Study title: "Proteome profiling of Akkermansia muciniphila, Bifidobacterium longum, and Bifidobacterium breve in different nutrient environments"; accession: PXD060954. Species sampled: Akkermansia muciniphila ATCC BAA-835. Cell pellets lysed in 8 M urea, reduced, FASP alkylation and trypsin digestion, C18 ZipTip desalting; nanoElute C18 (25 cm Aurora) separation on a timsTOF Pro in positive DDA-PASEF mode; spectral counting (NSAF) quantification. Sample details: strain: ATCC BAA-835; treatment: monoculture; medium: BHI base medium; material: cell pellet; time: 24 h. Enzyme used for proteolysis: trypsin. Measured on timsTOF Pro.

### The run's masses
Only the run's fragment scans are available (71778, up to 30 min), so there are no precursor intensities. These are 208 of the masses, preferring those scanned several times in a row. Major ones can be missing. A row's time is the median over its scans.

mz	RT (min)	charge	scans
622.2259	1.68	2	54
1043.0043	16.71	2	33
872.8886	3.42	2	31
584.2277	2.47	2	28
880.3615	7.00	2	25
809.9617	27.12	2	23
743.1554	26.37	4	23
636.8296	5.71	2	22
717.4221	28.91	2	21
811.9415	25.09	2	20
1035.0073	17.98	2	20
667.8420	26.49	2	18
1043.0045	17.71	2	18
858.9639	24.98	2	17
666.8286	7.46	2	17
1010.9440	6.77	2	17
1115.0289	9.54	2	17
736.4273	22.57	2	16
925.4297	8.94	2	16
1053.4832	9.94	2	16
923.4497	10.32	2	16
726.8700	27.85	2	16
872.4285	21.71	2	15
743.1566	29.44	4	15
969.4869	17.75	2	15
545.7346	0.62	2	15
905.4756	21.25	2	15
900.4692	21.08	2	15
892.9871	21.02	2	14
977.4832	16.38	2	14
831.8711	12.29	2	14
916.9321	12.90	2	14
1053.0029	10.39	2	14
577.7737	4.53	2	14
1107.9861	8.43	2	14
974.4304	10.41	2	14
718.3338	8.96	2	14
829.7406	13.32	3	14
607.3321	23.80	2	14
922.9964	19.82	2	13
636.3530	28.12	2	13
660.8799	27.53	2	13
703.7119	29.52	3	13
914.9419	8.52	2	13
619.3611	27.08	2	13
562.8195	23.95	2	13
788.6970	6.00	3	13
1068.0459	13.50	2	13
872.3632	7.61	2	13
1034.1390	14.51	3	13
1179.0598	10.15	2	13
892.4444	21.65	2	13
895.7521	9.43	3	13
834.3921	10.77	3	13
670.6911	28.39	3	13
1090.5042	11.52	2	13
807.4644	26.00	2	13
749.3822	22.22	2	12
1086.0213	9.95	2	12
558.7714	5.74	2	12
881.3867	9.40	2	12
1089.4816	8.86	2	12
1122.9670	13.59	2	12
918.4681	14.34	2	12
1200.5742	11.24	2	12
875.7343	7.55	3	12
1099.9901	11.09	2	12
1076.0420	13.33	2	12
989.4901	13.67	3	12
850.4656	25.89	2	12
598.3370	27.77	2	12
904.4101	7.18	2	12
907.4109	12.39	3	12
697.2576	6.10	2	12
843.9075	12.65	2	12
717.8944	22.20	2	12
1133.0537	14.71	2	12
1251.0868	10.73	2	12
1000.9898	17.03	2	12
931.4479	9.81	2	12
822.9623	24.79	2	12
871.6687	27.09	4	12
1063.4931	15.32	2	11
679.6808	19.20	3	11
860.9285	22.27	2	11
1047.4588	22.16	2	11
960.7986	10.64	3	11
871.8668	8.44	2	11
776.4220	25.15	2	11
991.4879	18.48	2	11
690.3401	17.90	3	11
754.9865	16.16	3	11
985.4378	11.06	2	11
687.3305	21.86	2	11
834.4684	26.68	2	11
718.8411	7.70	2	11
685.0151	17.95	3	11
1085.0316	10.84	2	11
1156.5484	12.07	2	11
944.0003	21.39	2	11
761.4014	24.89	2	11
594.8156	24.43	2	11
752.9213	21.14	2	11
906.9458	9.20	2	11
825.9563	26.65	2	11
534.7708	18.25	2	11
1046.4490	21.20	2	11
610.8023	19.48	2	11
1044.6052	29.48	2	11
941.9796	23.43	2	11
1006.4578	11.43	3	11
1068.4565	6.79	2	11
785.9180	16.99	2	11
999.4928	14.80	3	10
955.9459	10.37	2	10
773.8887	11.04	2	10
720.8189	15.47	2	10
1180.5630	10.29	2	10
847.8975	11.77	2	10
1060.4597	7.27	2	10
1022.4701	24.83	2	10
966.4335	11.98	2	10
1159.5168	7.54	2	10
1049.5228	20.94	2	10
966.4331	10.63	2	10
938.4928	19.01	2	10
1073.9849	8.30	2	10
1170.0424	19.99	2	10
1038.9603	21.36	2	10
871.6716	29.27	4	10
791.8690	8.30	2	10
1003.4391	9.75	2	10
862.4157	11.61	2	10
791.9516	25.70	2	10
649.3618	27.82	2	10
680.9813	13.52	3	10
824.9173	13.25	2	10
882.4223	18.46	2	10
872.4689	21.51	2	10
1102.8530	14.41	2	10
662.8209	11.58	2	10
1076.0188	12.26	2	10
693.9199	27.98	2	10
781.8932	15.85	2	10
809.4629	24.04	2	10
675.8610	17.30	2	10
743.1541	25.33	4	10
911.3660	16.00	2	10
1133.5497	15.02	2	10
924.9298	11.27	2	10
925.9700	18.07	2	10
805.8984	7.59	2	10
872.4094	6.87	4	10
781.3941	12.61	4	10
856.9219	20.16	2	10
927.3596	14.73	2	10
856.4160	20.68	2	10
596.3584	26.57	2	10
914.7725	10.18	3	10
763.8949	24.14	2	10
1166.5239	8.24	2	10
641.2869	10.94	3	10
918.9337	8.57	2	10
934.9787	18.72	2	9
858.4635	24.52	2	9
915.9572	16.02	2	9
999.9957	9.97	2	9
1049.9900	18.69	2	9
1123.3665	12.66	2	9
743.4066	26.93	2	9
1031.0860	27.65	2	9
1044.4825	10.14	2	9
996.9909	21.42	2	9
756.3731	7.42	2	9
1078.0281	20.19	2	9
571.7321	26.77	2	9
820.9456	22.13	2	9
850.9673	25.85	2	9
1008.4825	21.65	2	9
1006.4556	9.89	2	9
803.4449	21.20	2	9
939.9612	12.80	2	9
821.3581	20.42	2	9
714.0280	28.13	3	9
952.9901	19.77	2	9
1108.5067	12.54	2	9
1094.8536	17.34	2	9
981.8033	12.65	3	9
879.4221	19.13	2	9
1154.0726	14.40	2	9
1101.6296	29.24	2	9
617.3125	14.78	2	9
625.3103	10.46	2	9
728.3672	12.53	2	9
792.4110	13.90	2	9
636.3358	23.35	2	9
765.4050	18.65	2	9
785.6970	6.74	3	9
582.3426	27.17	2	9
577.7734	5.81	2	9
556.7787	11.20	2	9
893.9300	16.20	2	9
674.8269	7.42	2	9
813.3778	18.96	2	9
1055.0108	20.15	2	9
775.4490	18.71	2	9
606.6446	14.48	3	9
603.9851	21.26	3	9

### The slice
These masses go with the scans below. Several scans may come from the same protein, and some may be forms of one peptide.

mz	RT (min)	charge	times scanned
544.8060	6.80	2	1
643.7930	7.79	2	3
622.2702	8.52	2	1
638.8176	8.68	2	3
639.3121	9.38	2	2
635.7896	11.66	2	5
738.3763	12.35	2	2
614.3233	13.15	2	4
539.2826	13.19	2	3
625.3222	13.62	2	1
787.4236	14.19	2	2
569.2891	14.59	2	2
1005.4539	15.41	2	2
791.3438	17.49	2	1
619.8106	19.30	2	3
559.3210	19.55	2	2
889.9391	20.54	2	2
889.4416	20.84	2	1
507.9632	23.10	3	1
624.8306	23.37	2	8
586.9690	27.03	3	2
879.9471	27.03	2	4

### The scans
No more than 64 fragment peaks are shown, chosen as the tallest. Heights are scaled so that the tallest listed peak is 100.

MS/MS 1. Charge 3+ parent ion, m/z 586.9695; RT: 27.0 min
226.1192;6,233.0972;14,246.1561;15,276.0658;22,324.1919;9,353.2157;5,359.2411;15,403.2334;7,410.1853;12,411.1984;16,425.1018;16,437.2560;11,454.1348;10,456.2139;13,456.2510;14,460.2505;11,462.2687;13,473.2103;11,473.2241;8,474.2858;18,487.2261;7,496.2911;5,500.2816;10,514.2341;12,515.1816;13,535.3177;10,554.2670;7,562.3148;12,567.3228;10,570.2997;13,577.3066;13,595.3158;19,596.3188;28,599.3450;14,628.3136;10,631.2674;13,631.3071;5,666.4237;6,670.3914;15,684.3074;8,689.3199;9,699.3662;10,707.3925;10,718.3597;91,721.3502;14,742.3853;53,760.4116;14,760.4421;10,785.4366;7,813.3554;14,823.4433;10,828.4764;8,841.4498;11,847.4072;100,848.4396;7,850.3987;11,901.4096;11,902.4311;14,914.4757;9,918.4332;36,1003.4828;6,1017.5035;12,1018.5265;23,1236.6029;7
Assignments:
847.41: y7
718.36: y6
742.39: b9
918.43: y8
595.32: b8
246.16: y2
359.24: y3
456.25: y4-NH3
577.31: b8-H2O
570.30: y5-NH3
1017.50: y9
841.45: b10
901.41: y8-NH3
500.28: internal-PIAAF
823.44: b10-H2O
567.32: a8
403.23: internal-IAAF
226.12: internal-GAP
353.22: internal-APIA
Best match: GGGAPIAAFVAEMNNLAR
Chance of being right: 0.90
Other possibilities: nothing close

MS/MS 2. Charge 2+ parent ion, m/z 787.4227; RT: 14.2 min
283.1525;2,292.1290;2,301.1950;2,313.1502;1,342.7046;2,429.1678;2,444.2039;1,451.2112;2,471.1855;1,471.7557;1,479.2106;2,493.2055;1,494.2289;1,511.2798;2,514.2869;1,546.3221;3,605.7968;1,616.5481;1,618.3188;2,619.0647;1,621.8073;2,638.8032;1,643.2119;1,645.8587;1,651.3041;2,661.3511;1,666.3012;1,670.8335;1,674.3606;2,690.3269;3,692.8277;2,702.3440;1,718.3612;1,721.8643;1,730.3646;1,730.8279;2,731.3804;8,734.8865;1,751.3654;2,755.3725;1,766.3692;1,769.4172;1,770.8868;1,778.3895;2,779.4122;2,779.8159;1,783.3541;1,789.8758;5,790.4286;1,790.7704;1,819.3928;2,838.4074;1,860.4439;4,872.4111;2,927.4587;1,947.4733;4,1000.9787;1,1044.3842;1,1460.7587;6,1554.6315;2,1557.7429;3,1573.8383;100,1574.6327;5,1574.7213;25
Assignments:
1573.84: parent
1460.76: y15
860.44: y9
947.47: y10
546.32: y6
514.29: b5
661.35: y7
Best match: IPTTTLSQADSGVGVK
Chance of being right: 0.90
Other possibilities: nothing close

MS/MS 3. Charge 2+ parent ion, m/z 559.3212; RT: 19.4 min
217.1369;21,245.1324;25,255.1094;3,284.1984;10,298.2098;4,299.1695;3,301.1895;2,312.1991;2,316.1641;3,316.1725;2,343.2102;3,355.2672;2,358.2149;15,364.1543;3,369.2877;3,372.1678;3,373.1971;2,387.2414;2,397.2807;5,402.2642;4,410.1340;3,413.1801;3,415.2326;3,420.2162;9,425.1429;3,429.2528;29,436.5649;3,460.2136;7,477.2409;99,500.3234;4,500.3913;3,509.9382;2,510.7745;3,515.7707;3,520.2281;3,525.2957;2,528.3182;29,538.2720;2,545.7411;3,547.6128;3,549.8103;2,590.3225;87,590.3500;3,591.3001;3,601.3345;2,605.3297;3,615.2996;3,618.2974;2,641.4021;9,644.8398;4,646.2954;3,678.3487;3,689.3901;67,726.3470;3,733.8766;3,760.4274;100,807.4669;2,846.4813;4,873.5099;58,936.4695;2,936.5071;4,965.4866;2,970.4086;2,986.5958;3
Assignments:
760.43: y8
477.24: y5
590.32: y6
689.39: y7
873.51: y9
528.32: b5
429.25: b4
245.13: b2
217.14: a2
358.21: b3
420.22: y4
641.40: b6
460.21: y5-NH3
397.28: internal-IIAV
500.32: a5
298.21: internal-IIA
986.60: y10
Best match: MIIAVLGSASR
Chance of being right: 0.99
Other possibilities: nothing close

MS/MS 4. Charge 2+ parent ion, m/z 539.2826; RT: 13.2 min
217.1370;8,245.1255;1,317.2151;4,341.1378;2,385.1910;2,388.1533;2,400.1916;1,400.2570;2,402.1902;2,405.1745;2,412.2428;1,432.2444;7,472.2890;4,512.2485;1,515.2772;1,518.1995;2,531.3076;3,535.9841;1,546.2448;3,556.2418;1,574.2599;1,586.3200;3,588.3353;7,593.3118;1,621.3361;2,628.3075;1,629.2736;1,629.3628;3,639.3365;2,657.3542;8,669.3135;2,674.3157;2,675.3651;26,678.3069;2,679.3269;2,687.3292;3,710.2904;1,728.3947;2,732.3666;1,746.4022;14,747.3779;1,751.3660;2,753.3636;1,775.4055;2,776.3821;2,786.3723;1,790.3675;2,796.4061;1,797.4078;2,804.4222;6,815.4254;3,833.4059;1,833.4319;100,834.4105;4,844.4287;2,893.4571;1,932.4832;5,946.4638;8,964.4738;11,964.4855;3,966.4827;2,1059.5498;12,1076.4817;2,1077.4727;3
Assignments:
833.43: y9
675.37: y7
746.40: y8
964.47: y10
217.14: a2
946.46: y10-H2O
657.35: y7-H2O
432.24: y4
588.34: y6
317.22: y3
815.43: y9-H2O
531.31: y5
728.39: y8-H2O
385.19: b4-H2O
628.31: b7-H2O
Best match: LMSASGVDGIK
Chance of being right: 0.99
Other possibilities: nothing close

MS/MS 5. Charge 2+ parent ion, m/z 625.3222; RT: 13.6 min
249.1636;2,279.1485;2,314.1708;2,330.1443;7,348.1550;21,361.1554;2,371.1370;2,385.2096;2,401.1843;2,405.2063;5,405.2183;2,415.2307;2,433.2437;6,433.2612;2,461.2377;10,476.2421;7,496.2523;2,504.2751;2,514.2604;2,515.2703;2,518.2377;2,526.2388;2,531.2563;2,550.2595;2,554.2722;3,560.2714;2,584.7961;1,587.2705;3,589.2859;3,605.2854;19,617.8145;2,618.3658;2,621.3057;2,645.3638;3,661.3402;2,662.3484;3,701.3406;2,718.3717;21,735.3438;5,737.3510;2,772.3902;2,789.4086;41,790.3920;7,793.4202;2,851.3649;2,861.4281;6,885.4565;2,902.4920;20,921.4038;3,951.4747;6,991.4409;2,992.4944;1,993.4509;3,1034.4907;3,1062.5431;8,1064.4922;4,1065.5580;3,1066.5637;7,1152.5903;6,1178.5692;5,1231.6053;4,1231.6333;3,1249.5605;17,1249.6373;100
Assignments:
1249.64: parent
789.41: y8
718.37: y7
348.16: b3
902.49: y9
605.29: y6
461.24: b4
330.14: b3-H2O
476.24: y5
1152.59: y11
433.24: a4
405.21: y4
587.27: y6-H2O
1065.56: y10
645.36: b6
772.39: y8-NH3
514.26: b5-H2O
385.21: internal-AIEA
885.46: y9-NH3
701.34: y7-NH3
314.17: internal-AIE
Best match: PSYIAIEANSGK
Chance of being right: 0.99
Other possibilities: nothing close

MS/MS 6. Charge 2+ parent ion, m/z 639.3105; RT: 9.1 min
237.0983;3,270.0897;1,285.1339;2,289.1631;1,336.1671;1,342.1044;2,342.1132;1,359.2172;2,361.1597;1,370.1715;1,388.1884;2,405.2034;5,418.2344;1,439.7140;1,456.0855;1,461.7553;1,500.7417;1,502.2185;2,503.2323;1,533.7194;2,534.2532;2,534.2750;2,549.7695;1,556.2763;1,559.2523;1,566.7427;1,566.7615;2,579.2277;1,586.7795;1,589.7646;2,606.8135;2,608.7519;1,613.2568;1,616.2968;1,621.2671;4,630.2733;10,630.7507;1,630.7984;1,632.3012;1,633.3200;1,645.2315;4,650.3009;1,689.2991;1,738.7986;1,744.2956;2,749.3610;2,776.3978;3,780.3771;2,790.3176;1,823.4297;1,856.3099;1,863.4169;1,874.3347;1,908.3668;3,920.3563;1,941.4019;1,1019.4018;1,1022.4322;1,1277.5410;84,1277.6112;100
Assignments:
1277.61: parent
630.27: b6
776.40: y7
502.22: b4
559.25: b5
630.80: parent-NH3++
370.17: b3-NH3
613.26: b6-NH3
790.32: b7
Best match: RTEDGAC(cam)EVLK
Chance of being right: 0.90
Other possibilities: nothing close

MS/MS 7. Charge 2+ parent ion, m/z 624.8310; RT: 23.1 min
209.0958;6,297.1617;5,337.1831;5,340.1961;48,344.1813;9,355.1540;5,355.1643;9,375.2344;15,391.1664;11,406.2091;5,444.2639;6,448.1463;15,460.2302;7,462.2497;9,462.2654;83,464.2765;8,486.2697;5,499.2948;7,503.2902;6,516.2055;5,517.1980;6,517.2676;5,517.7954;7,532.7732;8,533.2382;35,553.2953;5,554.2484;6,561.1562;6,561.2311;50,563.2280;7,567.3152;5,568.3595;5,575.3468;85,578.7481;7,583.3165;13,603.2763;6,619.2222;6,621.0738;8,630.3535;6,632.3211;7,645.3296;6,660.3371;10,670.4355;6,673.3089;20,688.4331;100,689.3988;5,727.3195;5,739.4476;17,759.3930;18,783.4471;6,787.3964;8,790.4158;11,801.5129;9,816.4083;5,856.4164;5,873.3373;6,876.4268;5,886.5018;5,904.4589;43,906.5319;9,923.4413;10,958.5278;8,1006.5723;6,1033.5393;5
Assignments:
688.43: y6
575.35: y5
462.27: y4
561.23: b6
533.24: a6
448.15: b5
375.23: y3
801.51: y7
787.40: b8
856.42: b9-H2O
Best match: AAGPC(triox)LLLSVTR
Chance of being right: 0.80
Other possibilities: nothing close

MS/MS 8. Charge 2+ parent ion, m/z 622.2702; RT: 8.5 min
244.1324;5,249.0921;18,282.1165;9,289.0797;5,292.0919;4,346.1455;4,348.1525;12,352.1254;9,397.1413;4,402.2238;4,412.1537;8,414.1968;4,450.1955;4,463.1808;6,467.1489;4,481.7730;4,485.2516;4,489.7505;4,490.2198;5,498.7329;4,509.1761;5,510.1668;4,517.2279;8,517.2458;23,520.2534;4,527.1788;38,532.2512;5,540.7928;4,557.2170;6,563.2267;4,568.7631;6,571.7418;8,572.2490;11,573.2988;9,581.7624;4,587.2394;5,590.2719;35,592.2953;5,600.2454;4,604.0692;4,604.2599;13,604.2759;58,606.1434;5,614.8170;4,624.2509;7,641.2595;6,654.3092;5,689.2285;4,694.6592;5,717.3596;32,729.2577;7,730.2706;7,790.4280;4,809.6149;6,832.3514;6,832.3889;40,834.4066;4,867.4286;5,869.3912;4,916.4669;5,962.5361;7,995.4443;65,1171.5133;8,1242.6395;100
Assignments:
995.44: y8
604.28: y5
832.39: y7
527.18: b4
590.27: parent-CH4SO++
717.36: y6
517.25: y4
249.09: b2
348.15: b3-CH4SO
572.25: y9++ isotope
412.15: b3
571.74: y9++
463.18: b4-CH4SO
509.18: b4-H2O
563.23: y9-NH3++
Best match: TM(ox)YDISNNNR
Chance of being right: 0.99
Other possibilities: nothing close

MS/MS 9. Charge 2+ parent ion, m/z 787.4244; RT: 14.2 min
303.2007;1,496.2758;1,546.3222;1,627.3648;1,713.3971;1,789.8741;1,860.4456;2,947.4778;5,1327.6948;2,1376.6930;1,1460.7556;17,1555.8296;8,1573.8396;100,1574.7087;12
Same precursor as scan 2 and at about the same time. Shared peaks include scan 2's y6, y9, y10 and y15.
Assignments:
1573.84: parent
1460.76: y15
947.48: y10
860.45: y9
496.28: b5-H2O
303.20: y3
546.32: y6
627.36: b6
Best match: IPTTTLSQADSGVGVK
Chance of being right: 0.90
Other possibilities: nothing close

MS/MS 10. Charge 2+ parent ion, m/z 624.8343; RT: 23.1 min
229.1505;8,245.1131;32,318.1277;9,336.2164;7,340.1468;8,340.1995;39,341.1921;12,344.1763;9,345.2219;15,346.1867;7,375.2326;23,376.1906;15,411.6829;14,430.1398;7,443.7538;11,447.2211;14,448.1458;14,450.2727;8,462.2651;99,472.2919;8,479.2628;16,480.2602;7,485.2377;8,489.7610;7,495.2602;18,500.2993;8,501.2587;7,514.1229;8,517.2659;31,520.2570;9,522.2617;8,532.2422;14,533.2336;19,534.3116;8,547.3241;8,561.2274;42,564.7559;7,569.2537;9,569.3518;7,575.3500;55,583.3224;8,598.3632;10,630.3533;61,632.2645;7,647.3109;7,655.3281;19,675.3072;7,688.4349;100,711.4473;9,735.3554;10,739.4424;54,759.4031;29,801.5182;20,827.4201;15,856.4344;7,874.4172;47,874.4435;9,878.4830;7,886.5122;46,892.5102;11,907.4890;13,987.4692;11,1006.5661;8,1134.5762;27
Assignments:
688.43: y6
462.27: y4
575.35: y5
561.23: b6
375.23: y3
801.52: y7
533.23: a6
448.15: b5
874.44: b9
430.14: b5-H2O
856.43: b9-H2O
Best match: AAGPC(triox)LLLSVTR
Chance of being right: 0.35
Other possibilities: nothing close

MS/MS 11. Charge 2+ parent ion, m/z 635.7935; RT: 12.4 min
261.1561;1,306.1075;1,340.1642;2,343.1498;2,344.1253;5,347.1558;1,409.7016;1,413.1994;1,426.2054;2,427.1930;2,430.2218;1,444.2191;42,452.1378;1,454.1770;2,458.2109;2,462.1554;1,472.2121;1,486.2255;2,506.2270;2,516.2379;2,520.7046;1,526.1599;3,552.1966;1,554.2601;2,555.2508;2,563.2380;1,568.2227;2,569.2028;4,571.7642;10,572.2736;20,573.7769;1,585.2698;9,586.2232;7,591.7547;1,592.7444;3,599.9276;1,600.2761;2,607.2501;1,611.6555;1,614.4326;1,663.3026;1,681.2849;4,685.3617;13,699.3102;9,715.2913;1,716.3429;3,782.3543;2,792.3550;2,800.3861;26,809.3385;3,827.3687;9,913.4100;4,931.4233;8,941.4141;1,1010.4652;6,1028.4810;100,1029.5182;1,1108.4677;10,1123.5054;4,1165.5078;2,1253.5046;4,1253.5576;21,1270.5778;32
Assignments:
1028.48: y9
444.22: y4
1270.58: parent
800.39: y7
572.27: y5
685.36: y6
571.76: y10++
699.31: b7
827.37: b8
585.27: internal-PMDLQ
931.42: y8
586.22: b6
1010.47: y9-H2O
344.13: internal-PMD
569.20: b6-NH3
913.41: y8-H2O
568.22: b6-H2O
340.16: b4
555.25: y5-NH3
600.28: y11++
427.19: y4-NH3
506.23: y9-NH3++
554.26: y5-H2O
426.21: y4-H2O
454.18: b5-NH3
591.75: y11-NH3++
Best match: AGNPMDLQPGDR
Chance of being right: 0.99
Other possibilities: nothing close

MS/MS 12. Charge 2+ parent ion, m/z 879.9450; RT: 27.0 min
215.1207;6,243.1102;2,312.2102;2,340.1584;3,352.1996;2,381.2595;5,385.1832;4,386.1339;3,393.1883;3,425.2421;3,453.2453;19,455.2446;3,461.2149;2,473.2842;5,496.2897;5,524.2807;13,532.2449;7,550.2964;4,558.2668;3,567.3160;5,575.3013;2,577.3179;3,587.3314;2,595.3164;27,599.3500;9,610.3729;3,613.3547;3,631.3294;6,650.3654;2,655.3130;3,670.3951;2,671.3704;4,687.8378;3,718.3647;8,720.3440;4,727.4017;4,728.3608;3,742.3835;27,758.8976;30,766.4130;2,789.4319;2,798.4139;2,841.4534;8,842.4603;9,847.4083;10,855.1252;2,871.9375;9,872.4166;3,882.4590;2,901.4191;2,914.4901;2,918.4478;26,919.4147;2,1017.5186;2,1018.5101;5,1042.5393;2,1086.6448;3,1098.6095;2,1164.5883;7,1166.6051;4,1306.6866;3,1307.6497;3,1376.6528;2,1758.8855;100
Same neutral mass as scan 1, at another charge and at about the same time. The peaks in common include that scan's b8, b9, b10, y6, y7, y8 and y9.
Assignments:
1758.89: parent
758.90: y14++
595.32: b8
742.38: b9
918.45: y8
453.25: b6
524.28: b7
847.41: y7
841.45: b10
718.36: y6
1164.59: y10
496.29: a7
473.28: y4
577.32: b8-H2O
340.16: b5
901.42: y8-NH3
1017.52: y9
243.11: b4
587.33: y5
Best match: GGGAPIAAFVAEMNNLAR
Chance of being right: 0.99
Other possibilities: nothing close

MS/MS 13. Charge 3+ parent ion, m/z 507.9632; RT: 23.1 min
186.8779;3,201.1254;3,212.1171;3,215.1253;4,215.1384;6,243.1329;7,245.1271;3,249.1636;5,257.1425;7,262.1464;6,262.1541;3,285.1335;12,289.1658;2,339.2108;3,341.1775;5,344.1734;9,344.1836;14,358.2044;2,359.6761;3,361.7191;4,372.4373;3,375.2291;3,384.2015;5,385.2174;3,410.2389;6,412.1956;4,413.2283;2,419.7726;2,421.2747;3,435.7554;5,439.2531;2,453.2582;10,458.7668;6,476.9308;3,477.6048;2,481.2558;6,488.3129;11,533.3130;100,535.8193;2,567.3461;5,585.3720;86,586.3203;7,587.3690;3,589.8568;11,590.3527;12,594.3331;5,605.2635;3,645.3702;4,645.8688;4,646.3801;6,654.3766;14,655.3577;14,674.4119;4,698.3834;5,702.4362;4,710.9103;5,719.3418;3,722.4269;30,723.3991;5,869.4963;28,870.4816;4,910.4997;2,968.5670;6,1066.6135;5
Assignments:
533.31: y9++
585.37: y5
722.43: y6
869.50: y7
654.38: y11++
344.18: b3
285.13: internal-FH
488.31: y4
589.86: y10++
243.13: internal-LE
481.26: internal-PVFH
215.14: b2
968.57: y8
710.91: y12++
384.20: internal-VFH
361.72: y6++
645.87: y11-NH3++
645.37: y11-H2O++
245.13: y2-NH3
262.15: y2
375.23: y3
358.20: y3-NH3
439.25: b4-H2O
Best match: TLELPVFHPLLSR
Chance of being right: 0.99
Other possibilities: nothing close

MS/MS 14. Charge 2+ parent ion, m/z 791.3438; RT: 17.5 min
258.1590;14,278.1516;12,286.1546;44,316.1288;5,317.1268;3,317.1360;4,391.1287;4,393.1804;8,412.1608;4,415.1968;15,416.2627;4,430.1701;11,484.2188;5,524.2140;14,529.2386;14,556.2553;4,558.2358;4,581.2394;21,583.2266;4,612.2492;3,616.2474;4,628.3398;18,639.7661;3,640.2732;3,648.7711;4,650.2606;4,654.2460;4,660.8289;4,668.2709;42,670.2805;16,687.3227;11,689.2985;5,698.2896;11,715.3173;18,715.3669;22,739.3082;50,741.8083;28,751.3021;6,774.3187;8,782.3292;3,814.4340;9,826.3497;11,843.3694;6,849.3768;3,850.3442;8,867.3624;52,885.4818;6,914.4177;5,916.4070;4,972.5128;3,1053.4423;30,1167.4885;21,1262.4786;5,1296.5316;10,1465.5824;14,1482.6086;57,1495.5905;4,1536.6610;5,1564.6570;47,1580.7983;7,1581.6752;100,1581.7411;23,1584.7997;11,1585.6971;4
Assignments:
1581.68: parent
1482.61: y12
867.36: y8
739.31: y7
286.15: b2
668.27: y6
1053.44: y9
741.81: y12++
581.24: y5
1167.49: y10
715.32: b5
415.20: b3
1465.58: y12-NH3
524.21: y4
529.24: b4
258.16: a2
278.15: y2
687.32: a5
430.17: internal-WEN
698.29: b5-NH3
826.35: b6-NH3
1296.53: y11
393.18: y3
850.34: y8-NH3
843.37: b6
316.13: internal-WE
914.42: b7
616.25: internal-WENW
648.77: y11++
650.26: y6-H2O
391.13: internal-SGMD
412.16: internal-WEN-H2O
782.33: parent-H2O++
640.27: y11-H2O++ isotope
639.77: y11-H2O++
Best match: VWENWQASGMDMK
Chance of being right: 0.99
Other possibilities: nothing close
Apparently also in the isolation window: FDFNSSAVSPDQLR/2 at m/z 791.88, with y3 416.26, y5 628.34, y6 715.37, y7 814.43, y8 885.48, y9 972.51

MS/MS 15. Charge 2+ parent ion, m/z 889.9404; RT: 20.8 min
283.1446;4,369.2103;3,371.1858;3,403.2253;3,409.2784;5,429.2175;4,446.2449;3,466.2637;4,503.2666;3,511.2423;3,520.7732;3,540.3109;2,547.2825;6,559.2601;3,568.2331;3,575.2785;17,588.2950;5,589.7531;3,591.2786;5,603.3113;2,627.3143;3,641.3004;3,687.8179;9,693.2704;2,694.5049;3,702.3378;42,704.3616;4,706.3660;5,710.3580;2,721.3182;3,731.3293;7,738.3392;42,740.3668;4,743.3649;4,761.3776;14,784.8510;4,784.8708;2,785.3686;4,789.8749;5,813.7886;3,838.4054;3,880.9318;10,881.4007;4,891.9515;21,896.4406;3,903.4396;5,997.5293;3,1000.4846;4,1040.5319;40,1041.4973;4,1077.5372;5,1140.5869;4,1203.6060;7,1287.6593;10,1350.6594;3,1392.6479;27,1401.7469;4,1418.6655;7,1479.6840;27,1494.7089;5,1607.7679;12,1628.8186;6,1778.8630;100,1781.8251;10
Assignments:
702.34: y6
738.34: b6
1040.53: y9
575.28: b5
1607.77: y13
880.93: parent-NH3++
1203.61: y10
547.28: a5
1350.66: y11
520.77: y9++
568.23: internal-EQFY
721.32: b6-NH3
403.23: y3
Best match: GLEQFYPQLPSDIDR as its M+1 isotope
Chance of being right: 0.80
Other possibilities: nothing close

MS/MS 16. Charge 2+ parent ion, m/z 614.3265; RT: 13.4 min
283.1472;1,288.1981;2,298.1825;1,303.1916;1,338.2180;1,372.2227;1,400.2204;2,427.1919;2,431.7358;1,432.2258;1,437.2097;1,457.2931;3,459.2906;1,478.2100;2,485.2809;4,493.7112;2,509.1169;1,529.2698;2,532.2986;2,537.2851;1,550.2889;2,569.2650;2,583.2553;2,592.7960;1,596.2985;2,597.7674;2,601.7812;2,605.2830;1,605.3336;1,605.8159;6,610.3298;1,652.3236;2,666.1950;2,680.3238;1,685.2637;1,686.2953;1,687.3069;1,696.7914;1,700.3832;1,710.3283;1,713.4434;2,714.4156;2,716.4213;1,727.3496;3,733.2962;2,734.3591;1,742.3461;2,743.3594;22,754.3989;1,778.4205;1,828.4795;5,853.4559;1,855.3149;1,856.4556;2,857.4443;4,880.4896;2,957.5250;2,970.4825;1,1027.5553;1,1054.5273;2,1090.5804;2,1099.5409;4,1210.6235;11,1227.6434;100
Assignments:
1227.64: parent
743.36: y7
605.82: parent-NH3++
1099.54: y10
485.28: b4
457.29: a4
856.46: y8
550.29: y10++
605.33: parent-H2O++
853.46: b8
Best match: KGWLPAAEAER
Chance of being right: 0.90
Other possibilities: nothing close

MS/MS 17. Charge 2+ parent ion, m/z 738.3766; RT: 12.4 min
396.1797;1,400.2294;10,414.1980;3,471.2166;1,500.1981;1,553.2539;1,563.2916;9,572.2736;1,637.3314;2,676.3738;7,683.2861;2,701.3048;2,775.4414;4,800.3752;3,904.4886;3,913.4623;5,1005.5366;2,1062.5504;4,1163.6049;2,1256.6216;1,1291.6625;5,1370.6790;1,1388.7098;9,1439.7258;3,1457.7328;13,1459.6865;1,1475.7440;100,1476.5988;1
Assignments:
1475.74: parent
400.23: y3
563.29: y4
1388.71: y12
676.37: y5
1291.66: y11
913.46: b9
775.44: y6
1062.55: y9
800.38: b8
414.20: b4
904.49: y7
1163.60: y10
701.30: b7
637.33: y11-H2O++
1005.54: y8
683.29: b7-H2O
1370.68: y12-H2O
572.27: b6
471.22: b5
Best match: SPQTGTEVIYPQR
Chance of being right: 0.99
Other possibilities: nothing close

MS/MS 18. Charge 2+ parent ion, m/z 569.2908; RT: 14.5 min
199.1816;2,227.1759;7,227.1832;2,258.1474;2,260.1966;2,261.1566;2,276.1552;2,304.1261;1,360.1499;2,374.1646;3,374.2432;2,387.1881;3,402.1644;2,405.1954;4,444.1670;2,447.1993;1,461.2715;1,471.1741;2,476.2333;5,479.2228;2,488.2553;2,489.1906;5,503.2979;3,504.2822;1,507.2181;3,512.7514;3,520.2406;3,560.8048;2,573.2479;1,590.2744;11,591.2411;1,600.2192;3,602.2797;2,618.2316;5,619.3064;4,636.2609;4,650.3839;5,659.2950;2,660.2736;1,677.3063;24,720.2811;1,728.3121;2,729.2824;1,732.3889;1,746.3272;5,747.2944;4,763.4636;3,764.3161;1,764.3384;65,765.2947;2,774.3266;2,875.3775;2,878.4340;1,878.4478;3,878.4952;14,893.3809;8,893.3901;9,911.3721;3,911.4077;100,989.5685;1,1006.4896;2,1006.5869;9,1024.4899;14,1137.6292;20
Assignments:
911.41: y8
764.34: y7
677.31: y6
1024.49: y9
590.27: y5
893.39: y8-H2O
227.18: b2
476.23: y4
746.33: y7-H2O
405.20: y3
387.19: y3-H2O
512.75: y9++
374.16: y7-NH3++
374.24: b3
360.15: internal-SSNA
276.16: y2
199.18: a2
261.16: internal-LF
444.17: internal-NAEE
659.30: y6-H2O
1006.49: y9-H2O
258.15: y2-H2O
447.20: y8-H2O++
573.25: y5-NH3
660.27: y6-NH3
461.27: b4
Best match: LLFSSNAEEK
Chance of being right: 0.99
Other possibilities: nothing close
Apparently also in the isolation window: MKDIYQVIK/2 at m/z 569.32, with y2 260.20, b4 488.26, y5 650.38, y6 763.46, y7 878.50, y8 1006.59

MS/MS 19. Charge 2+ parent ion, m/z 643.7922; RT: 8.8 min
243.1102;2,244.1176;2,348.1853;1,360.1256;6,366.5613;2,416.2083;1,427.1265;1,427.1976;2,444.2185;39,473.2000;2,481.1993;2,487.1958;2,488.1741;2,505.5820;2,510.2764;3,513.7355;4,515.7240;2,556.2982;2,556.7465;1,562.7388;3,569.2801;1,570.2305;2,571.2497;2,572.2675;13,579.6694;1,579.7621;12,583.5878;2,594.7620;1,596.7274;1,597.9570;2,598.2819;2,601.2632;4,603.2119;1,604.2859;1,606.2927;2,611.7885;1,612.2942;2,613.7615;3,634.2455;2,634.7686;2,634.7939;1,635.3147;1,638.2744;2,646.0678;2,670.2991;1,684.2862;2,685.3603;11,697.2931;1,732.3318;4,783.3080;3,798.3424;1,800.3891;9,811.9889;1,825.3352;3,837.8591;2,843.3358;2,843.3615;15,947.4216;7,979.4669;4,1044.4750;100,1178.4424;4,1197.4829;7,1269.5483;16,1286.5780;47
Relative to scan 11, this peptide measures about 16.00 Da heavier. Shared peaks include scan 11's y4, y6 and y7. Shifted by that mass, divided by the ion's charge: that scan's b8 to 843.36, y8 to 947.42, y9 to 1044.48, y10++ to 579.76.
Assignments:
1044.48: y9
1286.58: parent
444.22: y4
843.36: b8
579.76: y10++
685.36: y6
800.39: y7
947.42: y8
601.26: internal-PM(ox)DLQ
513.74: y9-H2O++
487.20: b5
571.25: y10-NH3++
243.11: b3
611.79: parent-CH4SO++
697.29: b7-H2O
Best match: AGNPM(ox)DLQPGDR
Chance of being right: 0.99
Other possibilities: nothing close

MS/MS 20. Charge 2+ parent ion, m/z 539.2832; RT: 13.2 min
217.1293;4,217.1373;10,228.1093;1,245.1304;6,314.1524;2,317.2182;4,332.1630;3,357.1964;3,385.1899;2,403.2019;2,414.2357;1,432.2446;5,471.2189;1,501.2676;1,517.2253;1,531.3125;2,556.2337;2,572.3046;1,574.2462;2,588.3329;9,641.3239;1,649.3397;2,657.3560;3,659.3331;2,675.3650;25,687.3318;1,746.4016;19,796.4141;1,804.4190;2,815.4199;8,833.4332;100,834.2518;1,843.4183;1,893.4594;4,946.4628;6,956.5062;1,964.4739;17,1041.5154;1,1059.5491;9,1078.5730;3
The same precursor as scan 4 and at about the same time. The peaks in common include that scan's y3, y4, y5, y6, y7, y8, y9 and y10.
Assignments:
833.43: y9
675.37: y7
746.40: y8
964.47: y10
217.14: a2
588.33: y6
815.42: y9-H2O
946.46: y10-H2O
245.13: b2
432.24: y4
317.22: y3
332.16: b3
657.36: y7-H2O
314.15: b3-H2O
385.19: b4-H2O
531.31: y5
403.20: b4
414.24: y4-H2O
Best match: LMSASGVDGIK
Chance of being right: 0.99
Other possibilities: nothing close

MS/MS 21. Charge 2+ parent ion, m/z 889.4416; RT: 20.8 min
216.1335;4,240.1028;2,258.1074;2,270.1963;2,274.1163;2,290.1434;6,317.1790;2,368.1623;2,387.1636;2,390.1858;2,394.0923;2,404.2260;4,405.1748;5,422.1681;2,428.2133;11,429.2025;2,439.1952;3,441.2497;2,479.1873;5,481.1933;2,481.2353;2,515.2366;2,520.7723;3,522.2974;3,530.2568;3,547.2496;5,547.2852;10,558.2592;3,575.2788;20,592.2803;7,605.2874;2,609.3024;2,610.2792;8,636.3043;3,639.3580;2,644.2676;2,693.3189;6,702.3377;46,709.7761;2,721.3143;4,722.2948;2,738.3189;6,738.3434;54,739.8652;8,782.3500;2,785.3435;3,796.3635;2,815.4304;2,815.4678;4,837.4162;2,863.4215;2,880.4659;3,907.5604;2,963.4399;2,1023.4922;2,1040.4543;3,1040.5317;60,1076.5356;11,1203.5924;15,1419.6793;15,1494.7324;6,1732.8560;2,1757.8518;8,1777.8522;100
Assignments:
1040.53: y9
738.34: b6
702.34: y6
575.28: b5
1203.59: y10
428.21: b4
1076.54: b9
547.29: a5
739.87: y12++
290.14: y2
405.17: internal-EQF
721.31: b6-NH3
558.26: b5-NH3
439.20: internal-QFY
520.77: y9++
815.43: y7
963.44: b8
387.16: internal-EQF-H2O
1023.49: y9-NH3
605.29: y5
258.11: internal-EQ
Best match: GLEQFYPQLPSDIDR
Chance of being right: 0.98
Other possibilities: nothing close

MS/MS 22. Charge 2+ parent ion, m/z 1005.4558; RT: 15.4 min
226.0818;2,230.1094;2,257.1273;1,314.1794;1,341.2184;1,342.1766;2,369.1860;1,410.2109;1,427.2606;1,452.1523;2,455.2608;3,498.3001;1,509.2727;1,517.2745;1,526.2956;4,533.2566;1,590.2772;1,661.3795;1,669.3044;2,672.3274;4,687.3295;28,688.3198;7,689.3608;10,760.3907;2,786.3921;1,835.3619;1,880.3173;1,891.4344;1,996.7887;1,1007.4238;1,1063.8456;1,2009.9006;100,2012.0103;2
Assignments:
2009.90: parent
687.33: y7
689.36: b7
526.30: b6
672.33: b7-NH3
455.26: b5
342.18: b4
760.39: b8
226.08: b3-NH3
314.18: a4
498.30: a6
590.28: y6
341.22: internal-AGVL
509.27: b6-NH3
786.39: y8
533.26: y5
Best match: NAGVLAYAGC(cam)C(cam)SVPGGEEAK
Chance of being right: 0.90
Other possibilities: nothing close

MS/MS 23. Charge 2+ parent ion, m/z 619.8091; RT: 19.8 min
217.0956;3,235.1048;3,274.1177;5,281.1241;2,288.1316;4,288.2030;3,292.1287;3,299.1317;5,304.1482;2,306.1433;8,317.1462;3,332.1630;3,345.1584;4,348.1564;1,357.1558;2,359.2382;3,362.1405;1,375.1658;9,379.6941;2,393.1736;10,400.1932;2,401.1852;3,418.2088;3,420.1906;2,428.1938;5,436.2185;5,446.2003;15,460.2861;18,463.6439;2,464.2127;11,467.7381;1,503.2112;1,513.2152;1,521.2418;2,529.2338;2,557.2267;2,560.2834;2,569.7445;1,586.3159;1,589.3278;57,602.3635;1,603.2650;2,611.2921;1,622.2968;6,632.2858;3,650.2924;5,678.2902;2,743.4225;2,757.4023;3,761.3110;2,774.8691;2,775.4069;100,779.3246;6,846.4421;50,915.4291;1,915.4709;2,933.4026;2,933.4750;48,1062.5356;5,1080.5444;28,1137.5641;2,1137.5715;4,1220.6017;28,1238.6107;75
Assignments:
775.41: y6
1238.61: parent
589.33: y5
846.44: y7
933.48: y8
1080.54: y9
460.29: y4
446.20: b5-H2O
464.21: b5
393.17: b4
375.17: b4-H2O
306.14: b3
622.30: a6
779.32: b7
650.29: b6
436.22: a5
1062.54: y9-H2O
274.12: internal-GFS-H2O
1137.57: y10
288.13: b3-H2O
235.10: internal-FS
632.29: b6-H2O
292.13: internal-GFS
288.20: y2
359.24: y3
757.40: y6-H2O
217.10: internal-FS-H2O
933.40: b9-H2O
560.28: y10-H2O++
379.69: y6-NH3++
915.47: y8-H2O
611.29: parent-NH3++
Best match: TGFSAWETALR
Chance of being right: 0.99
Other possibilities: nothing close

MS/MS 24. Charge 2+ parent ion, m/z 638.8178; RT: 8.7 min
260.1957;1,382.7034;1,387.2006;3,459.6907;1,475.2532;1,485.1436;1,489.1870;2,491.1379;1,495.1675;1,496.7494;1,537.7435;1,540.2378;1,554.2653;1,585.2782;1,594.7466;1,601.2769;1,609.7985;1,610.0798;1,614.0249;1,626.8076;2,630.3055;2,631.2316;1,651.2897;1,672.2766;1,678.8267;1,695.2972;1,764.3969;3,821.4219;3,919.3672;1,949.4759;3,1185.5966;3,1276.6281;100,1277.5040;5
Assignments:
1276.63: parent
387.20: b3
630.31: parent-NH3++
459.69: b8++
260.20: y2
Best match: RTENGAC(cam)EVLK
Chance of being right: 0.90
Other possibilities: nothing close

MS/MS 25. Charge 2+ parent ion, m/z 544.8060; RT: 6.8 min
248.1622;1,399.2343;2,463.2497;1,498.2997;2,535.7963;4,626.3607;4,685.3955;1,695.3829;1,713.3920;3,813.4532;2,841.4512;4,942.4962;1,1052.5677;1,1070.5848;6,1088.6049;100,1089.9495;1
Assignments:
1088.60: parent
841.45: b7
626.36: b5
535.80: parent-H2O++
713.39: b6
498.30: b4
813.45: a7
399.23: b3
248.16: y2
463.25: y4
695.38: b6-H2O
942.50: b8
685.40: a6
Best match: RIEVQSQTK
Chance of being right: 0.99
Other possibilities: nothing close

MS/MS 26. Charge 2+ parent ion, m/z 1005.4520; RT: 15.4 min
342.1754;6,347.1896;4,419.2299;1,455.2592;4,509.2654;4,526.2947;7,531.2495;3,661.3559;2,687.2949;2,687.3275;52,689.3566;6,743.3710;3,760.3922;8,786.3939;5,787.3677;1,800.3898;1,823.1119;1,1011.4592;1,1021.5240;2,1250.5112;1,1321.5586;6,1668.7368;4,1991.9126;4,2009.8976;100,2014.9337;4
Same precursor as scan 22 and at about the same time. Shared peaks include that scan's b4, b5, b6, b7, b8, y7 and y8.
Assignments:
2009.90: parent
687.33: y7
760.39: b8
526.29: b6
689.36: b7
1321.56: y13
342.18: b4
786.39: y8
509.27: b6-NH3
455.26: b5
347.19: y3
1668.74: y16
743.37: b8-NH3
419.23: internal-LAYA
800.39: b9-NH3
1250.51: y12
Best match: NAGVLAYAGC(cam)C(cam)SVPGGEEAK
Chance of being right: 0.90
Other possibilities: nothing close

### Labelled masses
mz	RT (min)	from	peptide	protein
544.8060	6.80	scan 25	RIEVQSQTK	Peptidase S11 D-alanyl-D-alanine carboxypeptidase 1 (B2UL29)
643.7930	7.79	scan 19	AGNPM(ox)DLQPGDR	Peptidase S11 D-alanyl-D-alanine carboxypeptidase 1 (B2UL29)
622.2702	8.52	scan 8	TM(ox)YDISNNNR	Peptidase S11 D-alanyl-D-alanine carboxypeptidase 1 (B2UL29)
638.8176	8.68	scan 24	RTENGAC(cam)EVLK	3-dehydroquinate synthase (B2UPX3)
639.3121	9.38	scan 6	RTEDGAC(cam)EVLK	3-dehydroquinate synthase (B2UPX3) (or a close relative)
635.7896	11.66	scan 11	AGNPMDLQPGDR	Peptidase S11 D-alanyl-D-alanine carboxypeptidase 1 (B2UL29)
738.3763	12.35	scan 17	SPQTGTEVIYPQR	Peptidase S11 D-alanyl-D-alanine carboxypeptidase 1 (B2UL29)
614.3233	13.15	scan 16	KGWLPAAEAER	3-dehydroquinate synthase (B2UPX3)
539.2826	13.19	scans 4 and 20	LMSASGVDGIK	Peptidase S11 D-alanyl-D-alanine carboxypeptidase 1 (B2UL29)
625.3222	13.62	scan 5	PSYIAIEANSGK	Peptidase S11 D-alanyl-D-alanine carboxypeptidase 1 (B2UL29)
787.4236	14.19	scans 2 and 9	IPTTTLSQADSGVGVK	3-dehydroquinate synthase (B2UPX3)
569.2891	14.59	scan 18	LLFSSNAEEK	Peptidase S11 D-alanyl-D-alanine carboxypeptidase 1 (B2UL29)
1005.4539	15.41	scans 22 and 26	NAGVLAYAGC(cam)C(cam)SVPGGEEAK	3-dehydroquinate synthase (B2UPX3)
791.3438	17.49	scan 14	VWENWQASGMDMK	Peptidase S11 D-alanyl-D-alanine carboxypeptidase 1 (B2UL29)
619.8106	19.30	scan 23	TGFSAWETALR	3-dehydroquinate synthase (B2UPX3)
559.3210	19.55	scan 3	MIIAVLGSASR	Peptidase S11 D-alanyl-D-alanine carboxypeptidase 1 (B2UL29)
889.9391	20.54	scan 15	GLEQFYPQLPSDIDR as its M+1 isotope (uncertain)	3-dehydroquinate synthase (B2UPX3), if the peptide is right
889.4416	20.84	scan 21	GLEQFYPQLPSDIDR	3-dehydroquinate synthase (B2UPX3)
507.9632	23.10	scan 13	TLELPVFHPLLSR	3-dehydroquinate synthase (B2UPX3)
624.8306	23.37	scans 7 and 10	AAGPC(triox)LLLSVTR (uncertain)	Peptidase S11 D-alanyl-D-alanine carboxypeptidase 1 (B2UL29), if the peptide is right
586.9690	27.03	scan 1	GGGAPIAAFVAEMNNLAR	Peptidase S11 D-alanyl-D-alanine carboxypeptidase 1 (B2UL29)
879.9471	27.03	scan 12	GGGAPIAAFVAEMNNLAR	Peptidase S11 D-alanyl-D-alanine carboxypeptidase 1 (B2UL29)

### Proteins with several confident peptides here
- Scans 1, 3, 4, 5, 8, 11, 12, 14, 17, 18, 19, 20 and 25: 10 peptides of Peptidase S11 D-alanyl-D-alanine carboxypeptidase 1 (Amuc_1480, B2UL29). These scans cover residues 25-46, 87-98, 133-150, 202-210, 213-233, 257-280 and 294-306 of its 323 residues. Scans 7 and 10 may belong here too.
- Scans 2, 6, 9, 13, 16, 21, 22, 23, 24 and 26: 8 peptides of 3-dehydroquinate synthase (Amuc_0671, B2UPX3). These scans cover residues 49-63, 68-98, 139-154, 295-305 and 312-335 of its 387 residues. 1 of the peptides could also come from a close relative. Scan 15 may belong here too.